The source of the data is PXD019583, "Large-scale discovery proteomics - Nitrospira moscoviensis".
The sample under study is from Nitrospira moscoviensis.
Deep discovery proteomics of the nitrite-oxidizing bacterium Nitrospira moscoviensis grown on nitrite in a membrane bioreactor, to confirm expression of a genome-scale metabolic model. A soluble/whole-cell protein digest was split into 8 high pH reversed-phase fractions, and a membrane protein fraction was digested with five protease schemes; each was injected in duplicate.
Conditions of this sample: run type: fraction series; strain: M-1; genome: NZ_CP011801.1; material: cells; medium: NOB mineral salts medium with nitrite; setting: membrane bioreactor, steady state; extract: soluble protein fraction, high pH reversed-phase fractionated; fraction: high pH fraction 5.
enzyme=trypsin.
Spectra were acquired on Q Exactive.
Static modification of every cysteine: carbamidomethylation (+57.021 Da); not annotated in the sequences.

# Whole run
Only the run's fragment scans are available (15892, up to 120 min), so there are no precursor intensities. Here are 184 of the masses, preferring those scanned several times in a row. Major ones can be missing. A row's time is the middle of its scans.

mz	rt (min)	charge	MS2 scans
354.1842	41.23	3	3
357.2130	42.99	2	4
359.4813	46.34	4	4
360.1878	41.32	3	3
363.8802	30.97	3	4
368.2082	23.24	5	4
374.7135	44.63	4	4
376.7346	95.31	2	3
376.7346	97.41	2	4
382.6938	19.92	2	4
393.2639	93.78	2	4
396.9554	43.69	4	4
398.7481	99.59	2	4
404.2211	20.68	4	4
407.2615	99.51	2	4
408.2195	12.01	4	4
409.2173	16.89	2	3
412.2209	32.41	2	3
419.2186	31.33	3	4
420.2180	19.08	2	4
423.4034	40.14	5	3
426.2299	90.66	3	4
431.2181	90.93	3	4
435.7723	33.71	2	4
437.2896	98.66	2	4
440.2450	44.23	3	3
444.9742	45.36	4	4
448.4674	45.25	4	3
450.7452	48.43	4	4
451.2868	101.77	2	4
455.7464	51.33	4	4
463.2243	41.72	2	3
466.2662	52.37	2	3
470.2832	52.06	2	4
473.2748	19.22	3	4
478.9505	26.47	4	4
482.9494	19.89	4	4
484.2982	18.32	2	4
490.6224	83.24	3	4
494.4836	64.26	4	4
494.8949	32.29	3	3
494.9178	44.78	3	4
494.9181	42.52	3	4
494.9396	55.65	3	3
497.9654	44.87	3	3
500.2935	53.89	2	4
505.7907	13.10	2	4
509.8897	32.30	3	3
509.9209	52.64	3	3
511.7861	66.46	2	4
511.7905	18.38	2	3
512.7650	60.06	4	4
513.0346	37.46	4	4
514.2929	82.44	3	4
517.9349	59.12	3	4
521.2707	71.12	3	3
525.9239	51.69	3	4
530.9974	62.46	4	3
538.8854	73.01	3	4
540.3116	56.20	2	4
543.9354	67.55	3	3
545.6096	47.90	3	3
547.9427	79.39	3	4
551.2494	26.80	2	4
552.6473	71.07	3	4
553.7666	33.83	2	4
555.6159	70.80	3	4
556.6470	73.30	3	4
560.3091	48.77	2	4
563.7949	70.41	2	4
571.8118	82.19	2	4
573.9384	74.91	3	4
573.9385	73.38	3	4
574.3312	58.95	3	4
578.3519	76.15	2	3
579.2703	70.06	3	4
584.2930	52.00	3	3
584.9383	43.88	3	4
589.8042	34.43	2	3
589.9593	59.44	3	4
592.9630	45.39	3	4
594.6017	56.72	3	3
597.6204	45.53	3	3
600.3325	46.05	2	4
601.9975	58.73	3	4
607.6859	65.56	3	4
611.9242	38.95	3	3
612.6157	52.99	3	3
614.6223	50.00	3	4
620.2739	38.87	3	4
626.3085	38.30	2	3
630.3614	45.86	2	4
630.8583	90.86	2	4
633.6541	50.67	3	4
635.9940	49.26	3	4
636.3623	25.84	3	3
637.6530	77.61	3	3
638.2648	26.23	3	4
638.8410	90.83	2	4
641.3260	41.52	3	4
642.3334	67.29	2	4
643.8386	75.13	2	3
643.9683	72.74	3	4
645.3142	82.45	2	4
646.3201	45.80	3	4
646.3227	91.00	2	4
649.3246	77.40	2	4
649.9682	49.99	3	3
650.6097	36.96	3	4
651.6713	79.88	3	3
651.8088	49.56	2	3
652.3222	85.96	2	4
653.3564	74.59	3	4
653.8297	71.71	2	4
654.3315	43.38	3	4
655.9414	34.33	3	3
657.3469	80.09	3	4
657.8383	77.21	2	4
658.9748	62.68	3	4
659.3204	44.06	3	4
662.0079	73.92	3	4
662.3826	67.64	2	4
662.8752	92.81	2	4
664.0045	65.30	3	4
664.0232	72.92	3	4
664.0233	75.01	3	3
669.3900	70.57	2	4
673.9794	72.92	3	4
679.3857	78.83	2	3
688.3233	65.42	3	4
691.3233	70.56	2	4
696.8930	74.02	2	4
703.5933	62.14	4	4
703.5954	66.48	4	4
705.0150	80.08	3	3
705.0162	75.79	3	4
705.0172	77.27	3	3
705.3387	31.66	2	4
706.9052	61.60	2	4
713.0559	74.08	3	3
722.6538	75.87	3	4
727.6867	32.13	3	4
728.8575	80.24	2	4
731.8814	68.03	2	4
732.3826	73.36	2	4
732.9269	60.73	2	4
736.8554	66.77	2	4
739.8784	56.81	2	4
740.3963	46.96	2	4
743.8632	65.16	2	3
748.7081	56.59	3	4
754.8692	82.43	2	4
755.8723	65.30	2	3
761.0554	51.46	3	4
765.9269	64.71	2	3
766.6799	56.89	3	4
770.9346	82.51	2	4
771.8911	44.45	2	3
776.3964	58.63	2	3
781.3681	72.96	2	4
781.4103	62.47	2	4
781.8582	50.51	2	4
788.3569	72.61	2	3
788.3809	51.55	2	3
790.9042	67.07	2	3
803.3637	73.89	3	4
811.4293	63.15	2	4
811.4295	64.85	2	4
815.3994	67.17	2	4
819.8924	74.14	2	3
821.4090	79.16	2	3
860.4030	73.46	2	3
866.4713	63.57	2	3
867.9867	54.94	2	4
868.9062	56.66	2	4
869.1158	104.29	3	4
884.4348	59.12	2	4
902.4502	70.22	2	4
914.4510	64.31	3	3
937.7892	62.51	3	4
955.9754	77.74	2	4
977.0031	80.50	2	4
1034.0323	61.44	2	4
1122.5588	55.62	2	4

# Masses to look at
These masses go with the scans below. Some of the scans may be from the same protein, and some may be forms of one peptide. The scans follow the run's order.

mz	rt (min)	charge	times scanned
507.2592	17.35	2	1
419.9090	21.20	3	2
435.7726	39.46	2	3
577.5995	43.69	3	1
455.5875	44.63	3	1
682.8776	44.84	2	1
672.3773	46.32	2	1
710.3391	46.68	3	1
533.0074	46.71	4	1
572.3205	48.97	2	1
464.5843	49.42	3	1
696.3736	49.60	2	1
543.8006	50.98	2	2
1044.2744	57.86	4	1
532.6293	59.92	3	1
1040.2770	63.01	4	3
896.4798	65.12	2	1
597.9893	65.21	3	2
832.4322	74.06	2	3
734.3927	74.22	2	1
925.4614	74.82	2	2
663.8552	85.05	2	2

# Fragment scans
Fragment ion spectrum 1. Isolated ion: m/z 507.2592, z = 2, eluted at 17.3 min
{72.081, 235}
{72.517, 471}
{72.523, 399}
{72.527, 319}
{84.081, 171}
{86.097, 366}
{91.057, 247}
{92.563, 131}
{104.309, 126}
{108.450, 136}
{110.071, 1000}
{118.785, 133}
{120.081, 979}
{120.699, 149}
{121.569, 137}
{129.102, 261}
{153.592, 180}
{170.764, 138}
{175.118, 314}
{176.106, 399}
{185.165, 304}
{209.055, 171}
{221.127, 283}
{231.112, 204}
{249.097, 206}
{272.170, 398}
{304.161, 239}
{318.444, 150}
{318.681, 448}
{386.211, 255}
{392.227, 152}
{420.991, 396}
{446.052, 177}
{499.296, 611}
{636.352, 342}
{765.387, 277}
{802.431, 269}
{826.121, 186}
Likeliest peptide: FTEHLNPR, very high, 99%
Protein: ADP/GDP-polyphosphate phosphotransferase (NITMOv2_3951, A0A0K2GHC4)
What each peak is: 86.10 imm. L/I; 110.07 imm. H; 120.08 imm. F; 175.12 y1; 221.13 a2; 231.11 b2-H2O; 272.17 y2; 318.68 y5++; 386.21 y3; 499.30 y4; 636.35 y5; 765.39 y6

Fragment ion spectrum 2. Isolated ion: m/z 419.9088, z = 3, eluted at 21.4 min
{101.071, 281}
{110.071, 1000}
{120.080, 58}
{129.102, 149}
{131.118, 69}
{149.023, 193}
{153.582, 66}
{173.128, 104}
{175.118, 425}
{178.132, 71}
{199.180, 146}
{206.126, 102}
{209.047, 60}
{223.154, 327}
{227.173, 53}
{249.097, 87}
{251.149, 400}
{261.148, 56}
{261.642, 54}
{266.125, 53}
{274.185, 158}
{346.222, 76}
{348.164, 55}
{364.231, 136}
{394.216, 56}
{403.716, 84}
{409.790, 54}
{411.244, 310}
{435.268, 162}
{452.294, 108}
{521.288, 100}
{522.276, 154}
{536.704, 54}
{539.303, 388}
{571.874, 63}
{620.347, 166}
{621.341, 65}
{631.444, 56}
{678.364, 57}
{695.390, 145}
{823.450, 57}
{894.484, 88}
Likeliest peptide: HLIAQGVQHVR, very high, 99%
Protein: Glutamyl-tRNA reductase (hemA, A0A0K2GC53)
What each peak is: 101.07 imm. Q; 110.07 imm. H; 175.12 y1; 199.18 internal-LI-CO; 206.13 y3++; 223.15 a2; 227.17 internal-LI; 251.15 b2; 261.64 y4-NH3++; 266.13 internal-QH; 274.19 y2; 346.22 b3-H2O; 364.23 b3; 394.22 y3-NH3; 403.72 y7-NH3++; 411.24 y3; 435.27 b4; 521.29 y4-H2O; 522.28 y4-NH3; 539.30 y4; 620.35 b6; 621.34 y5-NH3; 678.36 y6-NH3; 695.39 y6; 823.45 y7; 894.48 y8

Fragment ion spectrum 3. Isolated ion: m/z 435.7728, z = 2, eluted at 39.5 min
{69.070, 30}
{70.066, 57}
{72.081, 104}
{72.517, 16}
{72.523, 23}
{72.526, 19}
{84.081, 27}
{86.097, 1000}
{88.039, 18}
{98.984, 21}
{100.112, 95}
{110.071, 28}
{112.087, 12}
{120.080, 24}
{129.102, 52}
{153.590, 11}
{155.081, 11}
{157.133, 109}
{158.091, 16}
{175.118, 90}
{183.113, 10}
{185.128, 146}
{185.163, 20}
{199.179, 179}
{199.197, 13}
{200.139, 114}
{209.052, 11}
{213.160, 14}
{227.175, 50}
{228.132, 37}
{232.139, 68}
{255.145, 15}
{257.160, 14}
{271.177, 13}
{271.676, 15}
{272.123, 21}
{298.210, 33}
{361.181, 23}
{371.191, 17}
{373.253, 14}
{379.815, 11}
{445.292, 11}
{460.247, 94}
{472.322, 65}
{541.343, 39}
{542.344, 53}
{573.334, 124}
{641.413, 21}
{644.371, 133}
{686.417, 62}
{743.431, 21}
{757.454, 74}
Likeliest peptide: IAILVEGR, very high, 99%
Protein: ADP/GDP-polyphosphate phosphotransferase (NITMOv2_3951, A0A0K2GHC4)
What each peak is: 72.08 imm. V; 86.10 imm. L/I; 112.09 imm. R-NH3; 157.13 a2; 158.09 y1-NH3; 175.12 y1; 185.13 b2; 185.16 internal-LV-CO; 199.18 internal-IL-CO; 213.16 internal-LV; 227.18 internal-IL; 232.14 y2; 298.21 b3; 361.18 y3; 460.25 y4; 573.33 y5; 686.42 y6; 757.45 y7

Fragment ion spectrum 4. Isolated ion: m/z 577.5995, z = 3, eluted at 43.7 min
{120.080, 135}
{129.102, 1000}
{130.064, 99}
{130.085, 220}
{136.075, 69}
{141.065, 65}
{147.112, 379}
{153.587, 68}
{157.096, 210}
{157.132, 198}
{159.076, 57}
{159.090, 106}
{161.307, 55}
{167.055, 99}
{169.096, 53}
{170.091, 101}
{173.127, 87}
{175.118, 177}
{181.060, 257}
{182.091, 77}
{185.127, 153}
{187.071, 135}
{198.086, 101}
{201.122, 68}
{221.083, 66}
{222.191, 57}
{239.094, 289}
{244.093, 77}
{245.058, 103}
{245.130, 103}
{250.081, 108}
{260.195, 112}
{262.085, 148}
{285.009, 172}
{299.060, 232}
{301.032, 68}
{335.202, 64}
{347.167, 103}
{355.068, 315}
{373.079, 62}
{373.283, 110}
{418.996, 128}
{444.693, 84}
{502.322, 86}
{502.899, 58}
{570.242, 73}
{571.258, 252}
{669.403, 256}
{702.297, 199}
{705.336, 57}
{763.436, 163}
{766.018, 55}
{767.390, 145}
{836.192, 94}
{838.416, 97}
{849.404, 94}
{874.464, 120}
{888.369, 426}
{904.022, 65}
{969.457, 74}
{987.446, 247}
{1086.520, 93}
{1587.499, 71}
Likeliest peptide: GVGEGGSTVVWMSHGDR, very high, 99%
Protein: GMP synthase [glutamine-hydrolyzing] (guaA, A0A0K2GB03)
What each peak is: 129.10 a2; 157.10 b2; 159.09 imm. W; 175.12 y1; 244.09 internal-GEG; 347.17 y3; 444.69 y7++; 571.26 y5; 702.30 y6; 888.37 y7; 987.45 y8; 1086.52 y9

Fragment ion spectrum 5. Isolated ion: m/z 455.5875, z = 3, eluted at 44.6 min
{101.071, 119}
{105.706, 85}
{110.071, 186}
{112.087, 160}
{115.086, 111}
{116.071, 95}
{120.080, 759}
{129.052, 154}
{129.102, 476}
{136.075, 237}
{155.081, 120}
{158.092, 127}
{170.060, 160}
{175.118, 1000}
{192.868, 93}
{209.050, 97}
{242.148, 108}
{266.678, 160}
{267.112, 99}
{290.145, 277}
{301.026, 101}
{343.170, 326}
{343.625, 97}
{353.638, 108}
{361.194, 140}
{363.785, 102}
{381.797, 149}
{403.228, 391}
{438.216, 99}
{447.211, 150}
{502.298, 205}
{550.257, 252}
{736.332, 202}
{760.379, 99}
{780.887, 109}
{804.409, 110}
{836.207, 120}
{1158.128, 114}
Likeliest peptide: LKSYLSGNVLDR, high, 90%
Protein: Elongation factor P (efp, A0A0K2GC09)
What each peak is: 112.09 imm. R-NH3; 136.08 imm. Y; 158.09 y1-NH3; 175.12 y1; 290.15 y2; 403.23 y3; 502.30 y4

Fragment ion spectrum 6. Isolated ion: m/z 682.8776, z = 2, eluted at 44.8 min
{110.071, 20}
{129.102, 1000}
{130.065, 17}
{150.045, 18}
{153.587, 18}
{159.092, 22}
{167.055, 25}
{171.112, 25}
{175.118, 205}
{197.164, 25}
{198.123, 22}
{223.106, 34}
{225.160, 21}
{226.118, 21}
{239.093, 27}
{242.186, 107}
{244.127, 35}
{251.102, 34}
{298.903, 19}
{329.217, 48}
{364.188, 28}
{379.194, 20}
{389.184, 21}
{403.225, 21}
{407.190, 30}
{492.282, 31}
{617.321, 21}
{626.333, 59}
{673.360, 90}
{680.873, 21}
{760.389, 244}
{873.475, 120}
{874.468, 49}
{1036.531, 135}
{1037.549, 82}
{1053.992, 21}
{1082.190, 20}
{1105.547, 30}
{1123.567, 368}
Likeliest peptide: LKSYLSGNVLDR, very high, 99%
Protein: Elongation factor P (efp, A0A0K2GC09)
What each peak is: 175.12 y1; 223.11 internal-SY-CO; 225.16 b2-NH3; 242.19 b2; 251.10 internal-SY; 329.22 b3; 364.19 internal-SYL; 379.19 internal-KSY; 403.23 y3; 492.28 b4; 617.32 y11-H2O++; 626.33 y11++; 673.36 y6; 760.39 y7; 873.48 y8; 1036.53 y9; 1105.55 y10-H2O; 1123.57 y10

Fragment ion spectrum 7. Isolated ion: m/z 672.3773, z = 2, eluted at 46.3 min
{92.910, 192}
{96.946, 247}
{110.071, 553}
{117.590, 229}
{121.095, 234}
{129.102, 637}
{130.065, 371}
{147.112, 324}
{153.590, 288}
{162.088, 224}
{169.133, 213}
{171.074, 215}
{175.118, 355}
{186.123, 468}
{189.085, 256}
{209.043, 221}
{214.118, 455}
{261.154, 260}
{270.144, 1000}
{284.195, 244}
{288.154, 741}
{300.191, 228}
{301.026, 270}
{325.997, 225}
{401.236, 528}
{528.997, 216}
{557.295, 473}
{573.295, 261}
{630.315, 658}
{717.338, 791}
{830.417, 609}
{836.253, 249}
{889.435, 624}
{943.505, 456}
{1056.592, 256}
Likeliest peptide: TSVLIISGPNTGGK, very high, 99%
Protein: Endonuclease MutS2 (mutS, A0A0K2GA17)
What each peak is: 129.10 y1-H2O; 147.11 y1; 171.07 b2-H2O; 186.12 y2-H2O; 189.09 b2; 261.15 y3; 270.14 b3-H2O; 288.15 b3; 300.19 internal-SVL; 401.24 b4; 573.30 y6; 630.32 y7; 717.34 y8; 830.42 y9; 943.51 y10; 1056.59 y11

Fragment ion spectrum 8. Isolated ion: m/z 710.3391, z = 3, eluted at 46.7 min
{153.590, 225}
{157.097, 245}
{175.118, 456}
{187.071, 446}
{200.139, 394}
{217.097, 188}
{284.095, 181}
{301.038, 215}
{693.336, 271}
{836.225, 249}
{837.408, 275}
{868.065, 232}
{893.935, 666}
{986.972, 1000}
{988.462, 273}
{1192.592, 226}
Likeliest peptide: GVGEGGSTVVWMSHGDRIER, low, 60%
Protein: GMP synthase [glutamine-hydrolyzing] (guaA, A0A0K2GB03), if the peptide is right
What each peak is: 157.10 b2; 175.12 y1; 187.07 internal-GE; 693.34 y11++; 893.94 y16++; 986.97 y18++

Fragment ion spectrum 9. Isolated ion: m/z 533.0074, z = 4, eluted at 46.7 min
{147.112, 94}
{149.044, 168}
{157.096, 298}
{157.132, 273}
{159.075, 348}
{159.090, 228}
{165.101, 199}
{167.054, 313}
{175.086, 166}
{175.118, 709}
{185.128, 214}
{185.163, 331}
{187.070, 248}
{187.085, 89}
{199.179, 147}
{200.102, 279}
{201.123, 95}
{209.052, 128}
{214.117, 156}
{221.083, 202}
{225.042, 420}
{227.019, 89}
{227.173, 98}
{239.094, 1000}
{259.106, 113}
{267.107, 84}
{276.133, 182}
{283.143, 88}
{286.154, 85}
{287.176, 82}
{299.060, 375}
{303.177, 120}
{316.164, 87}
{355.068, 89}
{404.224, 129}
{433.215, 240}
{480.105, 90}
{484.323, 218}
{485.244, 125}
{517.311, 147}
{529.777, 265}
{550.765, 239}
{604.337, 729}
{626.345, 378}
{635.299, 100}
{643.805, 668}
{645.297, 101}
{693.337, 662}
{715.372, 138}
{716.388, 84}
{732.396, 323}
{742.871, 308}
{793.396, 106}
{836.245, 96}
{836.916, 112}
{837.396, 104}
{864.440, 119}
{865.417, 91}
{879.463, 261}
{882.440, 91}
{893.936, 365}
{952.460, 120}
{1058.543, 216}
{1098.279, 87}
Compared with scan 4, this peptide measures about 398.22 Da heavier. The peaks in common include that scan's b2 and y1. Moved by the same mass, divided by the ion's charge: scan 4's y7++ to 643.81 (y10++ here).
Likeliest peptide: GVGEGGSTVVWMSHGDRIER, very high, 99%
Protein: GMP synthase [glutamine-hydrolyzing] (guaA, A0A0K2GB03)
What each peak is: 157.10 b2; 159.09 imm. W; 175.12 y1; 214.12 b3; 287.18 y4++; 433.22 y7-NH3++; 485.24 y8++; 550.77 y9++; 643.81 y10++; 693.34 y11++; 742.87 y12++; 793.40 y13++; 836.92 y14++; 864.44 y7-H2O; 865.42 y15++; 893.94 y16++; 952.46 y8-NH3
Another precursor seems to contribute: LAFQSLTQR (2+, m/z 532.30): 185.13 b2; 303.18 y2; 404.22 y3; 604.34 y5; 732.40 y6; 879.46 y7

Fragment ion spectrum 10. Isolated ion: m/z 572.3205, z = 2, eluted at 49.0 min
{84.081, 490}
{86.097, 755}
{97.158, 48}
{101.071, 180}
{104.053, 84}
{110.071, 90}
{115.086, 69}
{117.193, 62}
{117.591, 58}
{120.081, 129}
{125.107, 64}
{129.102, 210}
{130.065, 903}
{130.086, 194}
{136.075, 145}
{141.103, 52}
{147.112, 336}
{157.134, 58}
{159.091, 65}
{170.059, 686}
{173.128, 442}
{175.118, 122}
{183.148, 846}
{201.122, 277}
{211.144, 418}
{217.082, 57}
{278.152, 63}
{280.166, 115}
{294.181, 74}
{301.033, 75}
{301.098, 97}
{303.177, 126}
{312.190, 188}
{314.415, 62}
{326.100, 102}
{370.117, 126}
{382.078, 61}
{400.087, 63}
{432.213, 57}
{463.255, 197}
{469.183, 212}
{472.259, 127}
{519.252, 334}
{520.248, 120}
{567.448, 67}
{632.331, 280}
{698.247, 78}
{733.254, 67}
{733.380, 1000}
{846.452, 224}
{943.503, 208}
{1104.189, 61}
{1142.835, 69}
Likeliest peptide: LSPLTLSEAGR, very high, 99%
Protein: Phosphatidylglycerol lysyltransferase C-terminal domain-containing protein (NITMOv2_4075, A0A0K2GHY4)
What each peak is: 86.10 imm. L/I; 173.13 a2; 175.12 y1; 201.12 b2; 280.17 b3-H2O; 294.18 internal-PLT-H2O; 303.18 y3; 312.19 internal-PLT; 432.21 y4; 463.26 y9-H2O++; 472.26 y9++; 519.25 y5; 632.33 y6; 733.38 y7; 846.45 y8; 943.50 y9

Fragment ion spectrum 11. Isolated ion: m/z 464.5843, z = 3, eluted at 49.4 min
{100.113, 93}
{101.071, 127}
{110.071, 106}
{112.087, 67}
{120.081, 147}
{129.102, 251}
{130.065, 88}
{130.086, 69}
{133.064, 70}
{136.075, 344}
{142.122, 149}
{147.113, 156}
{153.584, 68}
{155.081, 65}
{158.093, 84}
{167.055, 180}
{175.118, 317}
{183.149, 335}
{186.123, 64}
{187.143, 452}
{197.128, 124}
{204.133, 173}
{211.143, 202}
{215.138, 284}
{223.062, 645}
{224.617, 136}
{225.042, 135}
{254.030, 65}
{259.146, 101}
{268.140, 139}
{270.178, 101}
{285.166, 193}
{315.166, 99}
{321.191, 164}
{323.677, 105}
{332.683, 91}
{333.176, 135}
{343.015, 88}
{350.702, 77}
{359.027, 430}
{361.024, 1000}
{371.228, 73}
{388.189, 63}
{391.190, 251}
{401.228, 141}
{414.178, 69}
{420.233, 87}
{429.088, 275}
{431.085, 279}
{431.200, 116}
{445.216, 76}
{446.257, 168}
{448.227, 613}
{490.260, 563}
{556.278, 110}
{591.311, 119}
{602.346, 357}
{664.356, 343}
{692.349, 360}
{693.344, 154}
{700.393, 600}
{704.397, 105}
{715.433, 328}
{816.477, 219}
Likeliest peptide: QRYPFPLVSER, very high, 98%
Protein: gamma-glutamyl-gamma-aminobutyrate hydrolase (NITMOv2_0185, A0A0K2G6R9)
What each peak is: 101.07 a1; 112.09 imm. R-NH3; 120.08 imm. F; 136.08 imm. Y; 158.09 y1-NH3; 175.12 y1; 224.62 b3++; 268.14 b2-NH3; 285.17 b2; 350.70 y6++; 391.19 y3; 420.23 a3; 431.20 b3-NH3; 448.23 b3; 490.26 y4; 664.36 a5; 692.35 b5; 700.39 y6
Another precursor seems to contribute: ITIGVLEGK (2+, m/z 465.29): 147.11 y1; 204.13 y2; 215.14 b2; 333.18 y3; 446.26 y4; 602.35 y6; 715.43 y7; 816.48 y8

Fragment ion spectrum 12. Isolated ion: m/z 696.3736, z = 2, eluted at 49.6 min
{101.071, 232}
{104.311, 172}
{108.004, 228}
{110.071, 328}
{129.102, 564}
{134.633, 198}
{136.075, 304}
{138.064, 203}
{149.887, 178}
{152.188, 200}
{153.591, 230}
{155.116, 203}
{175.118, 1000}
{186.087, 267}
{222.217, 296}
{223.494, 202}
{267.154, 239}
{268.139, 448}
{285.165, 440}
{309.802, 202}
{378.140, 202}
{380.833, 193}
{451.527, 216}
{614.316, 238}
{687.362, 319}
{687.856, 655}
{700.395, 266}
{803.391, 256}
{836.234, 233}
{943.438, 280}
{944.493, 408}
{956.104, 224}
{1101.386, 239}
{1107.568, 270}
Same neutral mass as scan 11, at another charge and at about the same time. The peaks in common include that scan's b2, y1 and y6.
Likeliest peptide: QRYPFPLVSER, high, 90%
Protein: gamma-glutamyl-gamma-aminobutyrate hydrolase (NITMOv2_0185, A0A0K2G6R9)
What each peak is: 101.07 a1; 136.08 imm. Y; 175.12 y1; 267.15 b2-H2O; 268.14 b2-NH3; 285.17 b2; 687.36 prec-H2O++; 687.86 prec-NH3++; 700.40 y6; 1107.57 y9

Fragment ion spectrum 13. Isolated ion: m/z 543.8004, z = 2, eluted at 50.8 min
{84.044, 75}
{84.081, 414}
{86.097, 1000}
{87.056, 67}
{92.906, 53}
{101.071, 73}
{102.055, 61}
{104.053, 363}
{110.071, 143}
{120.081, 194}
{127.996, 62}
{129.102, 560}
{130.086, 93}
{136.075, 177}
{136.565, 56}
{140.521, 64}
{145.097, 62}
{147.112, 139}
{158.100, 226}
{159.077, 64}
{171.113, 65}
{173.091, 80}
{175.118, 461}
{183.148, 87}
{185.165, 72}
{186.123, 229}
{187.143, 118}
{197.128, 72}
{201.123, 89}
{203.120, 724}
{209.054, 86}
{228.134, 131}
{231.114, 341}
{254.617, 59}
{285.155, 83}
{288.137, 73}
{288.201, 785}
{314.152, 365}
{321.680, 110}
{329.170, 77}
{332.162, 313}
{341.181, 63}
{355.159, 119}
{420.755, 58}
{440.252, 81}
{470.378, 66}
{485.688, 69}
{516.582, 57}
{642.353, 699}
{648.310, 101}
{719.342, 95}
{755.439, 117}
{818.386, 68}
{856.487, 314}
Likeliest peptide: MVTLPAADIR, very high, 99%
Protein: Probable nicotinate-nucleotide pyrophosphorylase [carboxylating] (nadC, A0A0K2GD52)
What each peak is: 86.10 imm. L/I; 104.05 imm. M; 175.12 y1; 201.12 internal-VT; 203.12 a2; 231.11 b2; 288.20 y2; 314.15 b3-H2O; 321.68 y6++; 332.16 b3; 355.16 internal-PAAD; 642.35 y6; 755.44 y7; 856.49 y8

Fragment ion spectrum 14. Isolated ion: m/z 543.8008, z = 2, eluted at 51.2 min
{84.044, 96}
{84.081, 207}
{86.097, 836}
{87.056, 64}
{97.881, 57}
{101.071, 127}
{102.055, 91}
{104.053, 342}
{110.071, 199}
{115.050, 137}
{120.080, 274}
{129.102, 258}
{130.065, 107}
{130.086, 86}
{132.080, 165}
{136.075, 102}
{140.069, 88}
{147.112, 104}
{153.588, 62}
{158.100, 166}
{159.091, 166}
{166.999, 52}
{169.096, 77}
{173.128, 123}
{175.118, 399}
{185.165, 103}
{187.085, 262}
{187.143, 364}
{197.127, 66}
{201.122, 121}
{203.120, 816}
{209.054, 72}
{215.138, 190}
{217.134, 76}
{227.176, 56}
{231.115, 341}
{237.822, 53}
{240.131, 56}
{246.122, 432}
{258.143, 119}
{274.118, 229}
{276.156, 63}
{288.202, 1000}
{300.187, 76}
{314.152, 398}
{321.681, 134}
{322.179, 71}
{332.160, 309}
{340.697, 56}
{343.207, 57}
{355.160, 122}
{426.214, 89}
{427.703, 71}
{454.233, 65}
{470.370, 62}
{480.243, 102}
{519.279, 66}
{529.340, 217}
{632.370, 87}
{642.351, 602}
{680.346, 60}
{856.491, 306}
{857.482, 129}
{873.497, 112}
Same precursor as scan 13 and at about the same time. The peaks in common include scan 13's b2, b3, y1, y2, y6, y6++ and y8.
Likeliest peptide: MVTLPAADIR, very high, 99%
Protein: Probable nicotinate-nucleotide pyrophosphorylase [carboxylating] (nadC, A0A0K2GD52)
What each peak is: 86.10 imm. L/I; 104.05 imm. M; 169.10 internal-PA; 173.13 internal-VT-CO; 175.12 y1; 187.14 internal-TL-CO; 197.13 internal-TL-H2O; 201.12 internal-VT; 203.12 a2; 215.14 internal-TL; 231.12 b2; 240.13 internal-PAA; 288.20 y2; 314.15 b3-H2O; 321.68 y6++; 332.16 b3; 355.16 internal-PAAD; 642.35 y6; 856.49 y8

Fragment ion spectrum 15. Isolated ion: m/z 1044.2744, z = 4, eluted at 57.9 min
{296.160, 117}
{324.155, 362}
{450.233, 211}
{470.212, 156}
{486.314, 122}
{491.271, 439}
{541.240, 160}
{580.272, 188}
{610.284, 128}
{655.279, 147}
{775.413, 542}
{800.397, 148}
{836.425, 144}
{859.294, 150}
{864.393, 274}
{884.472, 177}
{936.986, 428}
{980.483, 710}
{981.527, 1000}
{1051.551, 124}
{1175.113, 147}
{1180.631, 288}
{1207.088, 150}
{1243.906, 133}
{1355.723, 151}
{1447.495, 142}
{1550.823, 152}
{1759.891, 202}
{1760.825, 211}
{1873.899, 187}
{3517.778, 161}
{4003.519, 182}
Likeliest peptide: SLDGINNLKPQPPQEQPPM[Oxidation]QAPPEPPTATTPPATENPKK picked at isotope +2, low, 55%
Protein: Uncharacterized protein (NITMOv2_3159, A0A0K2GF21), if the peptide is right
What each peak is: 296.16 internal-PPT; 324.16 internal-PPE; 491.27 y9++; 541.24 internal-PPM[Oxidation]QA; 580.27 internal-PPQEQ; 610.28 internal-PPATEN; 775.41 y15++; 884.47 y8; 936.99 y18++; 981.53 y9; 1180.63 b11; 1355.72 y13; 1759.89 b16

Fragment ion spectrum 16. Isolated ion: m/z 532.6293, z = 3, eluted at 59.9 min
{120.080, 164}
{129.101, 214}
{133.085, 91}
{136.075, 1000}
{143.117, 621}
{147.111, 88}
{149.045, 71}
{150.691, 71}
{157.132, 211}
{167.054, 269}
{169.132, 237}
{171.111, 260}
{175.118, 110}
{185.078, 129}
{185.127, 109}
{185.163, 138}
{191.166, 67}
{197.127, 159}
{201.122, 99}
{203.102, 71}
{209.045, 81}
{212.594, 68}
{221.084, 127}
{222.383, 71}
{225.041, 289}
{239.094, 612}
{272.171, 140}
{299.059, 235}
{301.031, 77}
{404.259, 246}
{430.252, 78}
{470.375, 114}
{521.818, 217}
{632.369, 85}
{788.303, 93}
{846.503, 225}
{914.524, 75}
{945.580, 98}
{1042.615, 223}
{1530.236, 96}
Likeliest peptide: AVYGYPVTILDTRK, very high, 99%
Protein: Probable nicotinate-nucleotide pyrophosphorylase [carboxylating] (nadC, A0A0K2GD52)
What each peak is: 129.10 y1-H2O; 136.08 imm. Y; 143.12 a2; 147.11 y1; 169.13 internal-PV-CO; 171.11 b2; 197.13 internal-PV; 201.12 internal-VT; 404.26 y3; 521.82 y9++; 632.37 y5; 846.50 y7; 945.58 y8; 1042.62 y9

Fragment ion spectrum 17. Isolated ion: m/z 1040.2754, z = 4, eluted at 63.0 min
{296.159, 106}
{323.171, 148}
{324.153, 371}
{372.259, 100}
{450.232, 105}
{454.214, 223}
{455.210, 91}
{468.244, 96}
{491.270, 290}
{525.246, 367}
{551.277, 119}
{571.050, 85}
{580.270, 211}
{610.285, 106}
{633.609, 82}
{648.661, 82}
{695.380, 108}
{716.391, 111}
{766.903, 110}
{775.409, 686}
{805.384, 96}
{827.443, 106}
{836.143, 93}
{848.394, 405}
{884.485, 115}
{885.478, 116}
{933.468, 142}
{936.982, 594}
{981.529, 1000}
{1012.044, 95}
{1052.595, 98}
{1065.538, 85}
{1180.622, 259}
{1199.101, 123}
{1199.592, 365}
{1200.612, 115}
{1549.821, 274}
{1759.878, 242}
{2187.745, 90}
Likeliest peptide: SLDGINNLKPQPPQEQPPMQAPPEPPTATTPPATENPKK picked at isotope +2, low, 45%; else SLDGINNLKPQPPQEQPPMQ[Deamidated]APPEPPTATTPPATENPKK picked at isotope +1, very low, 10%
Protein: Uncharacterized protein (NITMOv2_3159, A0A0K2GF21), if the peptide is right
What each peak is, taking the likeliest candidate: 296.16 internal-PPT; 323.17 internal-PQP; 324.15 internal-PPE; 372.26 y3; 468.24 b5-H2O; 491.27 y9++; 525.25 internal-PPMQA; 580.27 internal-PPQEQ; 648.66 y19+++; 716.39 y6; 766.90 y15-NH3++; 775.41 y15++; 884.49 y8; 936.98 y18++; 981.53 y9; 1065.54 y10-NH3; 1180.62 b11; 1199.10 y23++; 1199.59 y23++ isotope; 1549.82 y15; 1759.88 b16

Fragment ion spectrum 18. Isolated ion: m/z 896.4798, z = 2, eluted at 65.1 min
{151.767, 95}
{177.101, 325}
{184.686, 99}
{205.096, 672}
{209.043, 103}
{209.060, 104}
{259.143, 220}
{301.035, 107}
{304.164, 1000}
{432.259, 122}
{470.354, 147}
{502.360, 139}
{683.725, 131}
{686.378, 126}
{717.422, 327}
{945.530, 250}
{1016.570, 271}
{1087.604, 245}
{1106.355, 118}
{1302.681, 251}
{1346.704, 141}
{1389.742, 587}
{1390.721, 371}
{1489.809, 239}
Likeliest peptide: GFVVSGGTAALDSVVERK, very high, 99%
Protein: 2-oxoglutarate:ferredoxin oxidoreductase, gamma subunit (forC, A0A0K2G856)
What each peak is: 177.10 a2; 205.10 b2; 304.16 b3; 432.26 y3; 717.42 y6; 945.53 y8; 1016.57 y9; 1087.60 y10; 1302.68 y13; 1389.74 y14

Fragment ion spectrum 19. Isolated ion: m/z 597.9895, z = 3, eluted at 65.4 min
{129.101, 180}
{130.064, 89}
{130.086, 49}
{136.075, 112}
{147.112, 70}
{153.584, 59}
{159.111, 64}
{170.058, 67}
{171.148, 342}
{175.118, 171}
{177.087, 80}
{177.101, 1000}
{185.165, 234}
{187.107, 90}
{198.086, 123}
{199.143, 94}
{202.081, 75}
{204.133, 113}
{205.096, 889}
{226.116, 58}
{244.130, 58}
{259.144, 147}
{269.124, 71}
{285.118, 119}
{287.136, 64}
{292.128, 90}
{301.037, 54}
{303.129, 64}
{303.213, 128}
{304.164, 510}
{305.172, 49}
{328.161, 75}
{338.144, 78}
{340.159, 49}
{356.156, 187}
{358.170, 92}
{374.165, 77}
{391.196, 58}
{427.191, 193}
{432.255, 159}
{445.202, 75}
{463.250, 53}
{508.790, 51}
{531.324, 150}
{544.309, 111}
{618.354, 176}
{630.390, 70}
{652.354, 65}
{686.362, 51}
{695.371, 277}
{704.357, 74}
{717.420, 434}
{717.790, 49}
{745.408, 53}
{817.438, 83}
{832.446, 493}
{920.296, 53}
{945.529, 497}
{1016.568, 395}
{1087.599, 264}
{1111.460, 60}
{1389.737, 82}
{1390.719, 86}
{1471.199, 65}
The same neutral mass as scan 18, at another charge and at about the same time. Recurring here: that scan's b2, b3, y3, y6, y8, y9, y10 and y14.
Likeliest peptide: GFVVSGGTAALDSVVERK, very high, 99%
Protein: 2-oxoglutarate:ferredoxin oxidoreductase, gamma subunit (forC, A0A0K2G856)
What each peak is: 129.10 y1-H2O; 130.09 y1-NH3; 147.11 y1; 159.11 internal-VS-CO; 171.15 internal-VV-CO; 177.10 a2; 187.11 internal-VS; 199.14 internal-VV; 202.08 internal-SGG; 205.10 b2; 226.12 internal-VSG-H2O; 244.13 internal-VSG; 287.14 internal-GGTA; 303.13 internal-SGGT; 303.21 y2; 304.16 b3; 432.26 y3; 508.79 y9++; 531.32 y4; 544.31 y10++; 630.39 y5; 686.36 y14-H2O++; 695.37 y14++; 717.42 y6; 832.45 y7; 945.53 y8; 1016.57 y9; 1087.60 y10; 1389.74 y14

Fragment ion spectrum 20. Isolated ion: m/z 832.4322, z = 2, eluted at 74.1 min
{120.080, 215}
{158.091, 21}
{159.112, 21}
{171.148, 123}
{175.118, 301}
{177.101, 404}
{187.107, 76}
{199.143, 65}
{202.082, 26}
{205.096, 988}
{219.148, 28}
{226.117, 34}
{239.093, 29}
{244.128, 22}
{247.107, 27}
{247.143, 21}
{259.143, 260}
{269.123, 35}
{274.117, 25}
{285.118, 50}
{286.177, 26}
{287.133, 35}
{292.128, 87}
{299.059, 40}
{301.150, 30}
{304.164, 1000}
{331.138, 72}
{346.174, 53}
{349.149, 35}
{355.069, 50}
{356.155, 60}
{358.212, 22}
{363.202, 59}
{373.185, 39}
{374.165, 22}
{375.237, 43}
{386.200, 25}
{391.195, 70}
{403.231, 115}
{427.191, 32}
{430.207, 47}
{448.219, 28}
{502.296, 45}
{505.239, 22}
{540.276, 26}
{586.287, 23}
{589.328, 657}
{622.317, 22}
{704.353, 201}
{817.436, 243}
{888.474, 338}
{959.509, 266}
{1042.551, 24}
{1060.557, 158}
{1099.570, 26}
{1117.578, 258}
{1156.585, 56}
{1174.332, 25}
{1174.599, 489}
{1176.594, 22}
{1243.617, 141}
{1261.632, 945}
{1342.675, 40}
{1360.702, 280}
Relative to scan 18, the neutral mass is about 128.10 Da lighter. Shared peaks include scan 18's b2 and b3. Moved by the same mass: that scan's y6 to 589.33 (y5 here), y8 to 817.44 (y7 here), y9 to 888.47 (y8 here), y10 to 959.51 (y9 here), y13 to 1174.60 (y12 here).
Likeliest peptide: GFVVSGGTAALDSVVER, very high, 99%
Protein: 2-oxoglutarate:ferredoxin oxidoreductase, gamma subunit (forC, A0A0K2G856)
What each peak is: 120.08 imm. F; 158.09 y1-NH3; 159.11 internal-VS-CO; 171.15 internal-VV-CO; 175.12 y1; 177.10 a2; 187.11 internal-VS; 199.14 internal-VV; 202.08 internal-SGG; 205.10 b2; 219.15 internal-FV-CO; 226.12 internal-VSG-H2O; 244.13 internal-VSG; 247.14 internal-FV; 287.13 y2-NH3; 301.15 internal-VSGG; 304.16 b3; 375.24 a4; 386.20 y3-NH3; 403.23 b4; 502.30 y4; 589.33 y5; 622.32 y13-H2O++; 704.35 y6; 817.44 y7; 888.47 y8; 959.51 y9; 1042.55 y10-H2O; 1060.56 y10; 1099.57 y11-H2O; 1117.58 y11; 1156.59 y12-H2O; 1174.60 y12; 1243.62 b14-H2O; 1261.63 b14; 1360.70 b15

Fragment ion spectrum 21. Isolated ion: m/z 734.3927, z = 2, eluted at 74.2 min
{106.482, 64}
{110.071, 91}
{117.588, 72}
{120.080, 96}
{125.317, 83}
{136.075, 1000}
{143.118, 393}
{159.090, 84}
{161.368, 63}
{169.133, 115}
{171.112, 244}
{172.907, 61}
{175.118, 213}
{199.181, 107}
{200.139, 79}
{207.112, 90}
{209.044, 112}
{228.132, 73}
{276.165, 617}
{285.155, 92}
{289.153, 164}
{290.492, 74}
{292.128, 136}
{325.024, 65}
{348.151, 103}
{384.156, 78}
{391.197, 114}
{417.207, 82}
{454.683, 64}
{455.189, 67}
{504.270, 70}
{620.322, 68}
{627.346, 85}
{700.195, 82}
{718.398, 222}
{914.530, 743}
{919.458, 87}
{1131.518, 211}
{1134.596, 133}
Against scan 16, this peptide measures about 128.10 Da lighter. Recurring here: scan 16's b2. Shifted by that mass: scan 16's y3 to 276.17 (y2 here), y5 to 504.27 (y4 here), y7 to 718.40 (y6 here), y9 to 914.53 (y8 here).
Likeliest peptide: AVYGYPVTILDTR, very high, 99%
Protein: Probable nicotinate-nucleotide pyrophosphorylase [carboxylating] (nadC, A0A0K2GD52)
What each peak is: 136.08 imm. Y; 143.12 a2; 171.11 b2; 175.12 y1; 276.17 y2; 384.16 internal-YGY; 391.20 b4; 504.27 y4; 718.40 y6; 914.53 y8; 1134.60 y10

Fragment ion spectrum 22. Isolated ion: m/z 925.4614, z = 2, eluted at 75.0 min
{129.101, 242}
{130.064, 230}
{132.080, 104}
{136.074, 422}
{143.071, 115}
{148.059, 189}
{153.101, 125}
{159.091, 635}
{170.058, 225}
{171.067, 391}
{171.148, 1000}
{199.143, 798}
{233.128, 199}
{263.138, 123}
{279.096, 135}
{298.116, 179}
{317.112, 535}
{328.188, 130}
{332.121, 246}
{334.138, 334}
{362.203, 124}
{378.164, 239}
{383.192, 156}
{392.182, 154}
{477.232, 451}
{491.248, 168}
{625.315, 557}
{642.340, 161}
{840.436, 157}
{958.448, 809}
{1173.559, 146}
Likeliest peptide: VVYDISSKPPSTIEWE, high, 90%
Protein: GMP synthase [glutamine-hydrolyzing] (guaA, A0A0K2GB03)
What each peak is: 136.07 imm. Y; 148.06 y1; 159.09 imm. W; 171.15 a2; 199.14 b2; 263.14 internal-VY; 279.10 internal-YD; 334.14 y2; 362.20 b3; 378.16 internal-VYD; 383.19 internal-PPST; 392.18 internal-YDI; 477.23 b4; 491.25 internal-VYDI; 625.32 internal-PPSTIE; 958.45 y8; 1173.56 y10

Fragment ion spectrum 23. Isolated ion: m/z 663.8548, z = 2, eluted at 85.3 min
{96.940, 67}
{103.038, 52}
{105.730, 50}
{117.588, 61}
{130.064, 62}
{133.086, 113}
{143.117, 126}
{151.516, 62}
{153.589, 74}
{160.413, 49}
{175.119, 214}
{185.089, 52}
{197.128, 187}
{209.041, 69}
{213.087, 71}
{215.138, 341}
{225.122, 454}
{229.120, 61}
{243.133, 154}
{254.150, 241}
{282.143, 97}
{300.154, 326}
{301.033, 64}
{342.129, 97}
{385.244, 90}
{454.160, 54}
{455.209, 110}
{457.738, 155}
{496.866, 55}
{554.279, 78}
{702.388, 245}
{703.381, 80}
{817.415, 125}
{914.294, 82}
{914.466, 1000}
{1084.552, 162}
Likeliest peptide: ELGLPDEIVWR, very high, 99%
Protein: GMP synthase [glutamine-hydrolyzing] (guaA, A0A0K2GB03)
What each peak is: 175.12 y1; 213.09 internal-PD; 215.14 a2; 225.12 b2-H2O; 243.13 b2; 282.14 b3-H2O; 300.15 b3; 342.13 internal-PDE; 455.21 internal-LPDE; 457.74 y7++; 554.28 internal-PDEIV; 702.39 y5; 817.42 y6; 914.47 y7

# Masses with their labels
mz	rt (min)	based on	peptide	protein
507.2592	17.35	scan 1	FTEHLNPR	ADP/GDP-polyphosphate phosphotransferase (A0A0K2GHC4)
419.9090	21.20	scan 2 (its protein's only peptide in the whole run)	HLIAQGVQHVR	hemA (rests on one peptide)
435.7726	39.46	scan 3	IAILVEGR	ADP/GDP-polyphosphate phosphotransferase (A0A0K2GHC4)
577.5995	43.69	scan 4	GVGEGGSTVVWMSHGDR	guaA
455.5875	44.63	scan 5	LKSYLSGNVLDR	efp
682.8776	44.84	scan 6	LKSYLSGNVLDR	efp
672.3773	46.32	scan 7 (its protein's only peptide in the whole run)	TSVLIISGPNTGGK	mutS (rests on one peptide)
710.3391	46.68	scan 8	GVGEGGSTVVWMSHGDRIER (uncertain)	guaA, if the peptide is right
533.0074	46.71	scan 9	GVGEGGSTVVWMSHGDRIER	guaA
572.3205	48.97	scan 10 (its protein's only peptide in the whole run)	LSPLTLSEAGR	Phosphatidylglycerol lysyltransferase C-terminal domain-containing protein (A0A0K2GHY4) (rests on one peptide)
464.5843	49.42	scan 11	QRYPFPLVSER	gamma-glutamyl-gamma-aminobutyrate hydrolase (A0A0K2G6R9)
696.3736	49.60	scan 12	QRYPFPLVSER	gamma-glutamyl-gamma-aminobutyrate hydrolase (A0A0K2G6R9)
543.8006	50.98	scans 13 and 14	MVTLPAADIR	nadC
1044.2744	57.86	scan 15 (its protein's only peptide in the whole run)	SLDGINNLKPQPPQEQPPM[Oxidation]QAPPEPPTATTPPATENPKK picked at isotope +2 (uncertain)	Uncharacterized protein (A0A0K2GF21), if the peptide is right (rests on one peptide)
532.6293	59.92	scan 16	AVYGYPVTILDTRK	nadC
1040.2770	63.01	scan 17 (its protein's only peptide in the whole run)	SLDGINNLKPQPPQEQPPMQAPPEPPTATTPPATENPKK picked at isotope +2 (only a guess)	Uncharacterized protein (A0A0K2GF21), if the peptide is right (rests on one peptide)
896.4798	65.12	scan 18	GFVVSGGTAALDSVVERK	forC
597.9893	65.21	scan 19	GFVVSGGTAALDSVVERK	forC
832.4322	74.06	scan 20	GFVVSGGTAALDSVVER	forC
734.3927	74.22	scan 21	AVYGYPVTILDTR	nadC
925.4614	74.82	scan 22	VVYDISSKPPSTIEWE	guaA
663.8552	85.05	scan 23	ELGLPDEIVWR	guaA

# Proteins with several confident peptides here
- Scans 1 and 3: 2 peptides of ADP/GDP-polyphosphate phosphotransferase (NITMOv2_3951, A0A0K2GHC4). These scans cover residues 117-124 and 136-143 of its 337 residues.
- Scans 4, 9, 22 and 23: 4 peptides of GMP synthase [glutamine-hydrolyzing] (guaA, A0A0K2GB03). These scans cover residues 122-141, 383-393 and 503-518 of its 518 residues. Scan 8 may belong here too.
- Scans 13, 14, 16 and 21: 3 peptides of Probable nicotinate-nucleotide pyrophosphorylase [carboxylating] (nadC, A0A0K2GD52). These scans cover residues 1-10 and 122-135 of its 293 residues.
- Scans 18, 19 and 20: 2 peptides of 2-oxoglutarate:ferredoxin oxidoreductase, gamma subunit (forC, A0A0K2G856). These scans cover residues 177-194 of its 239 residues.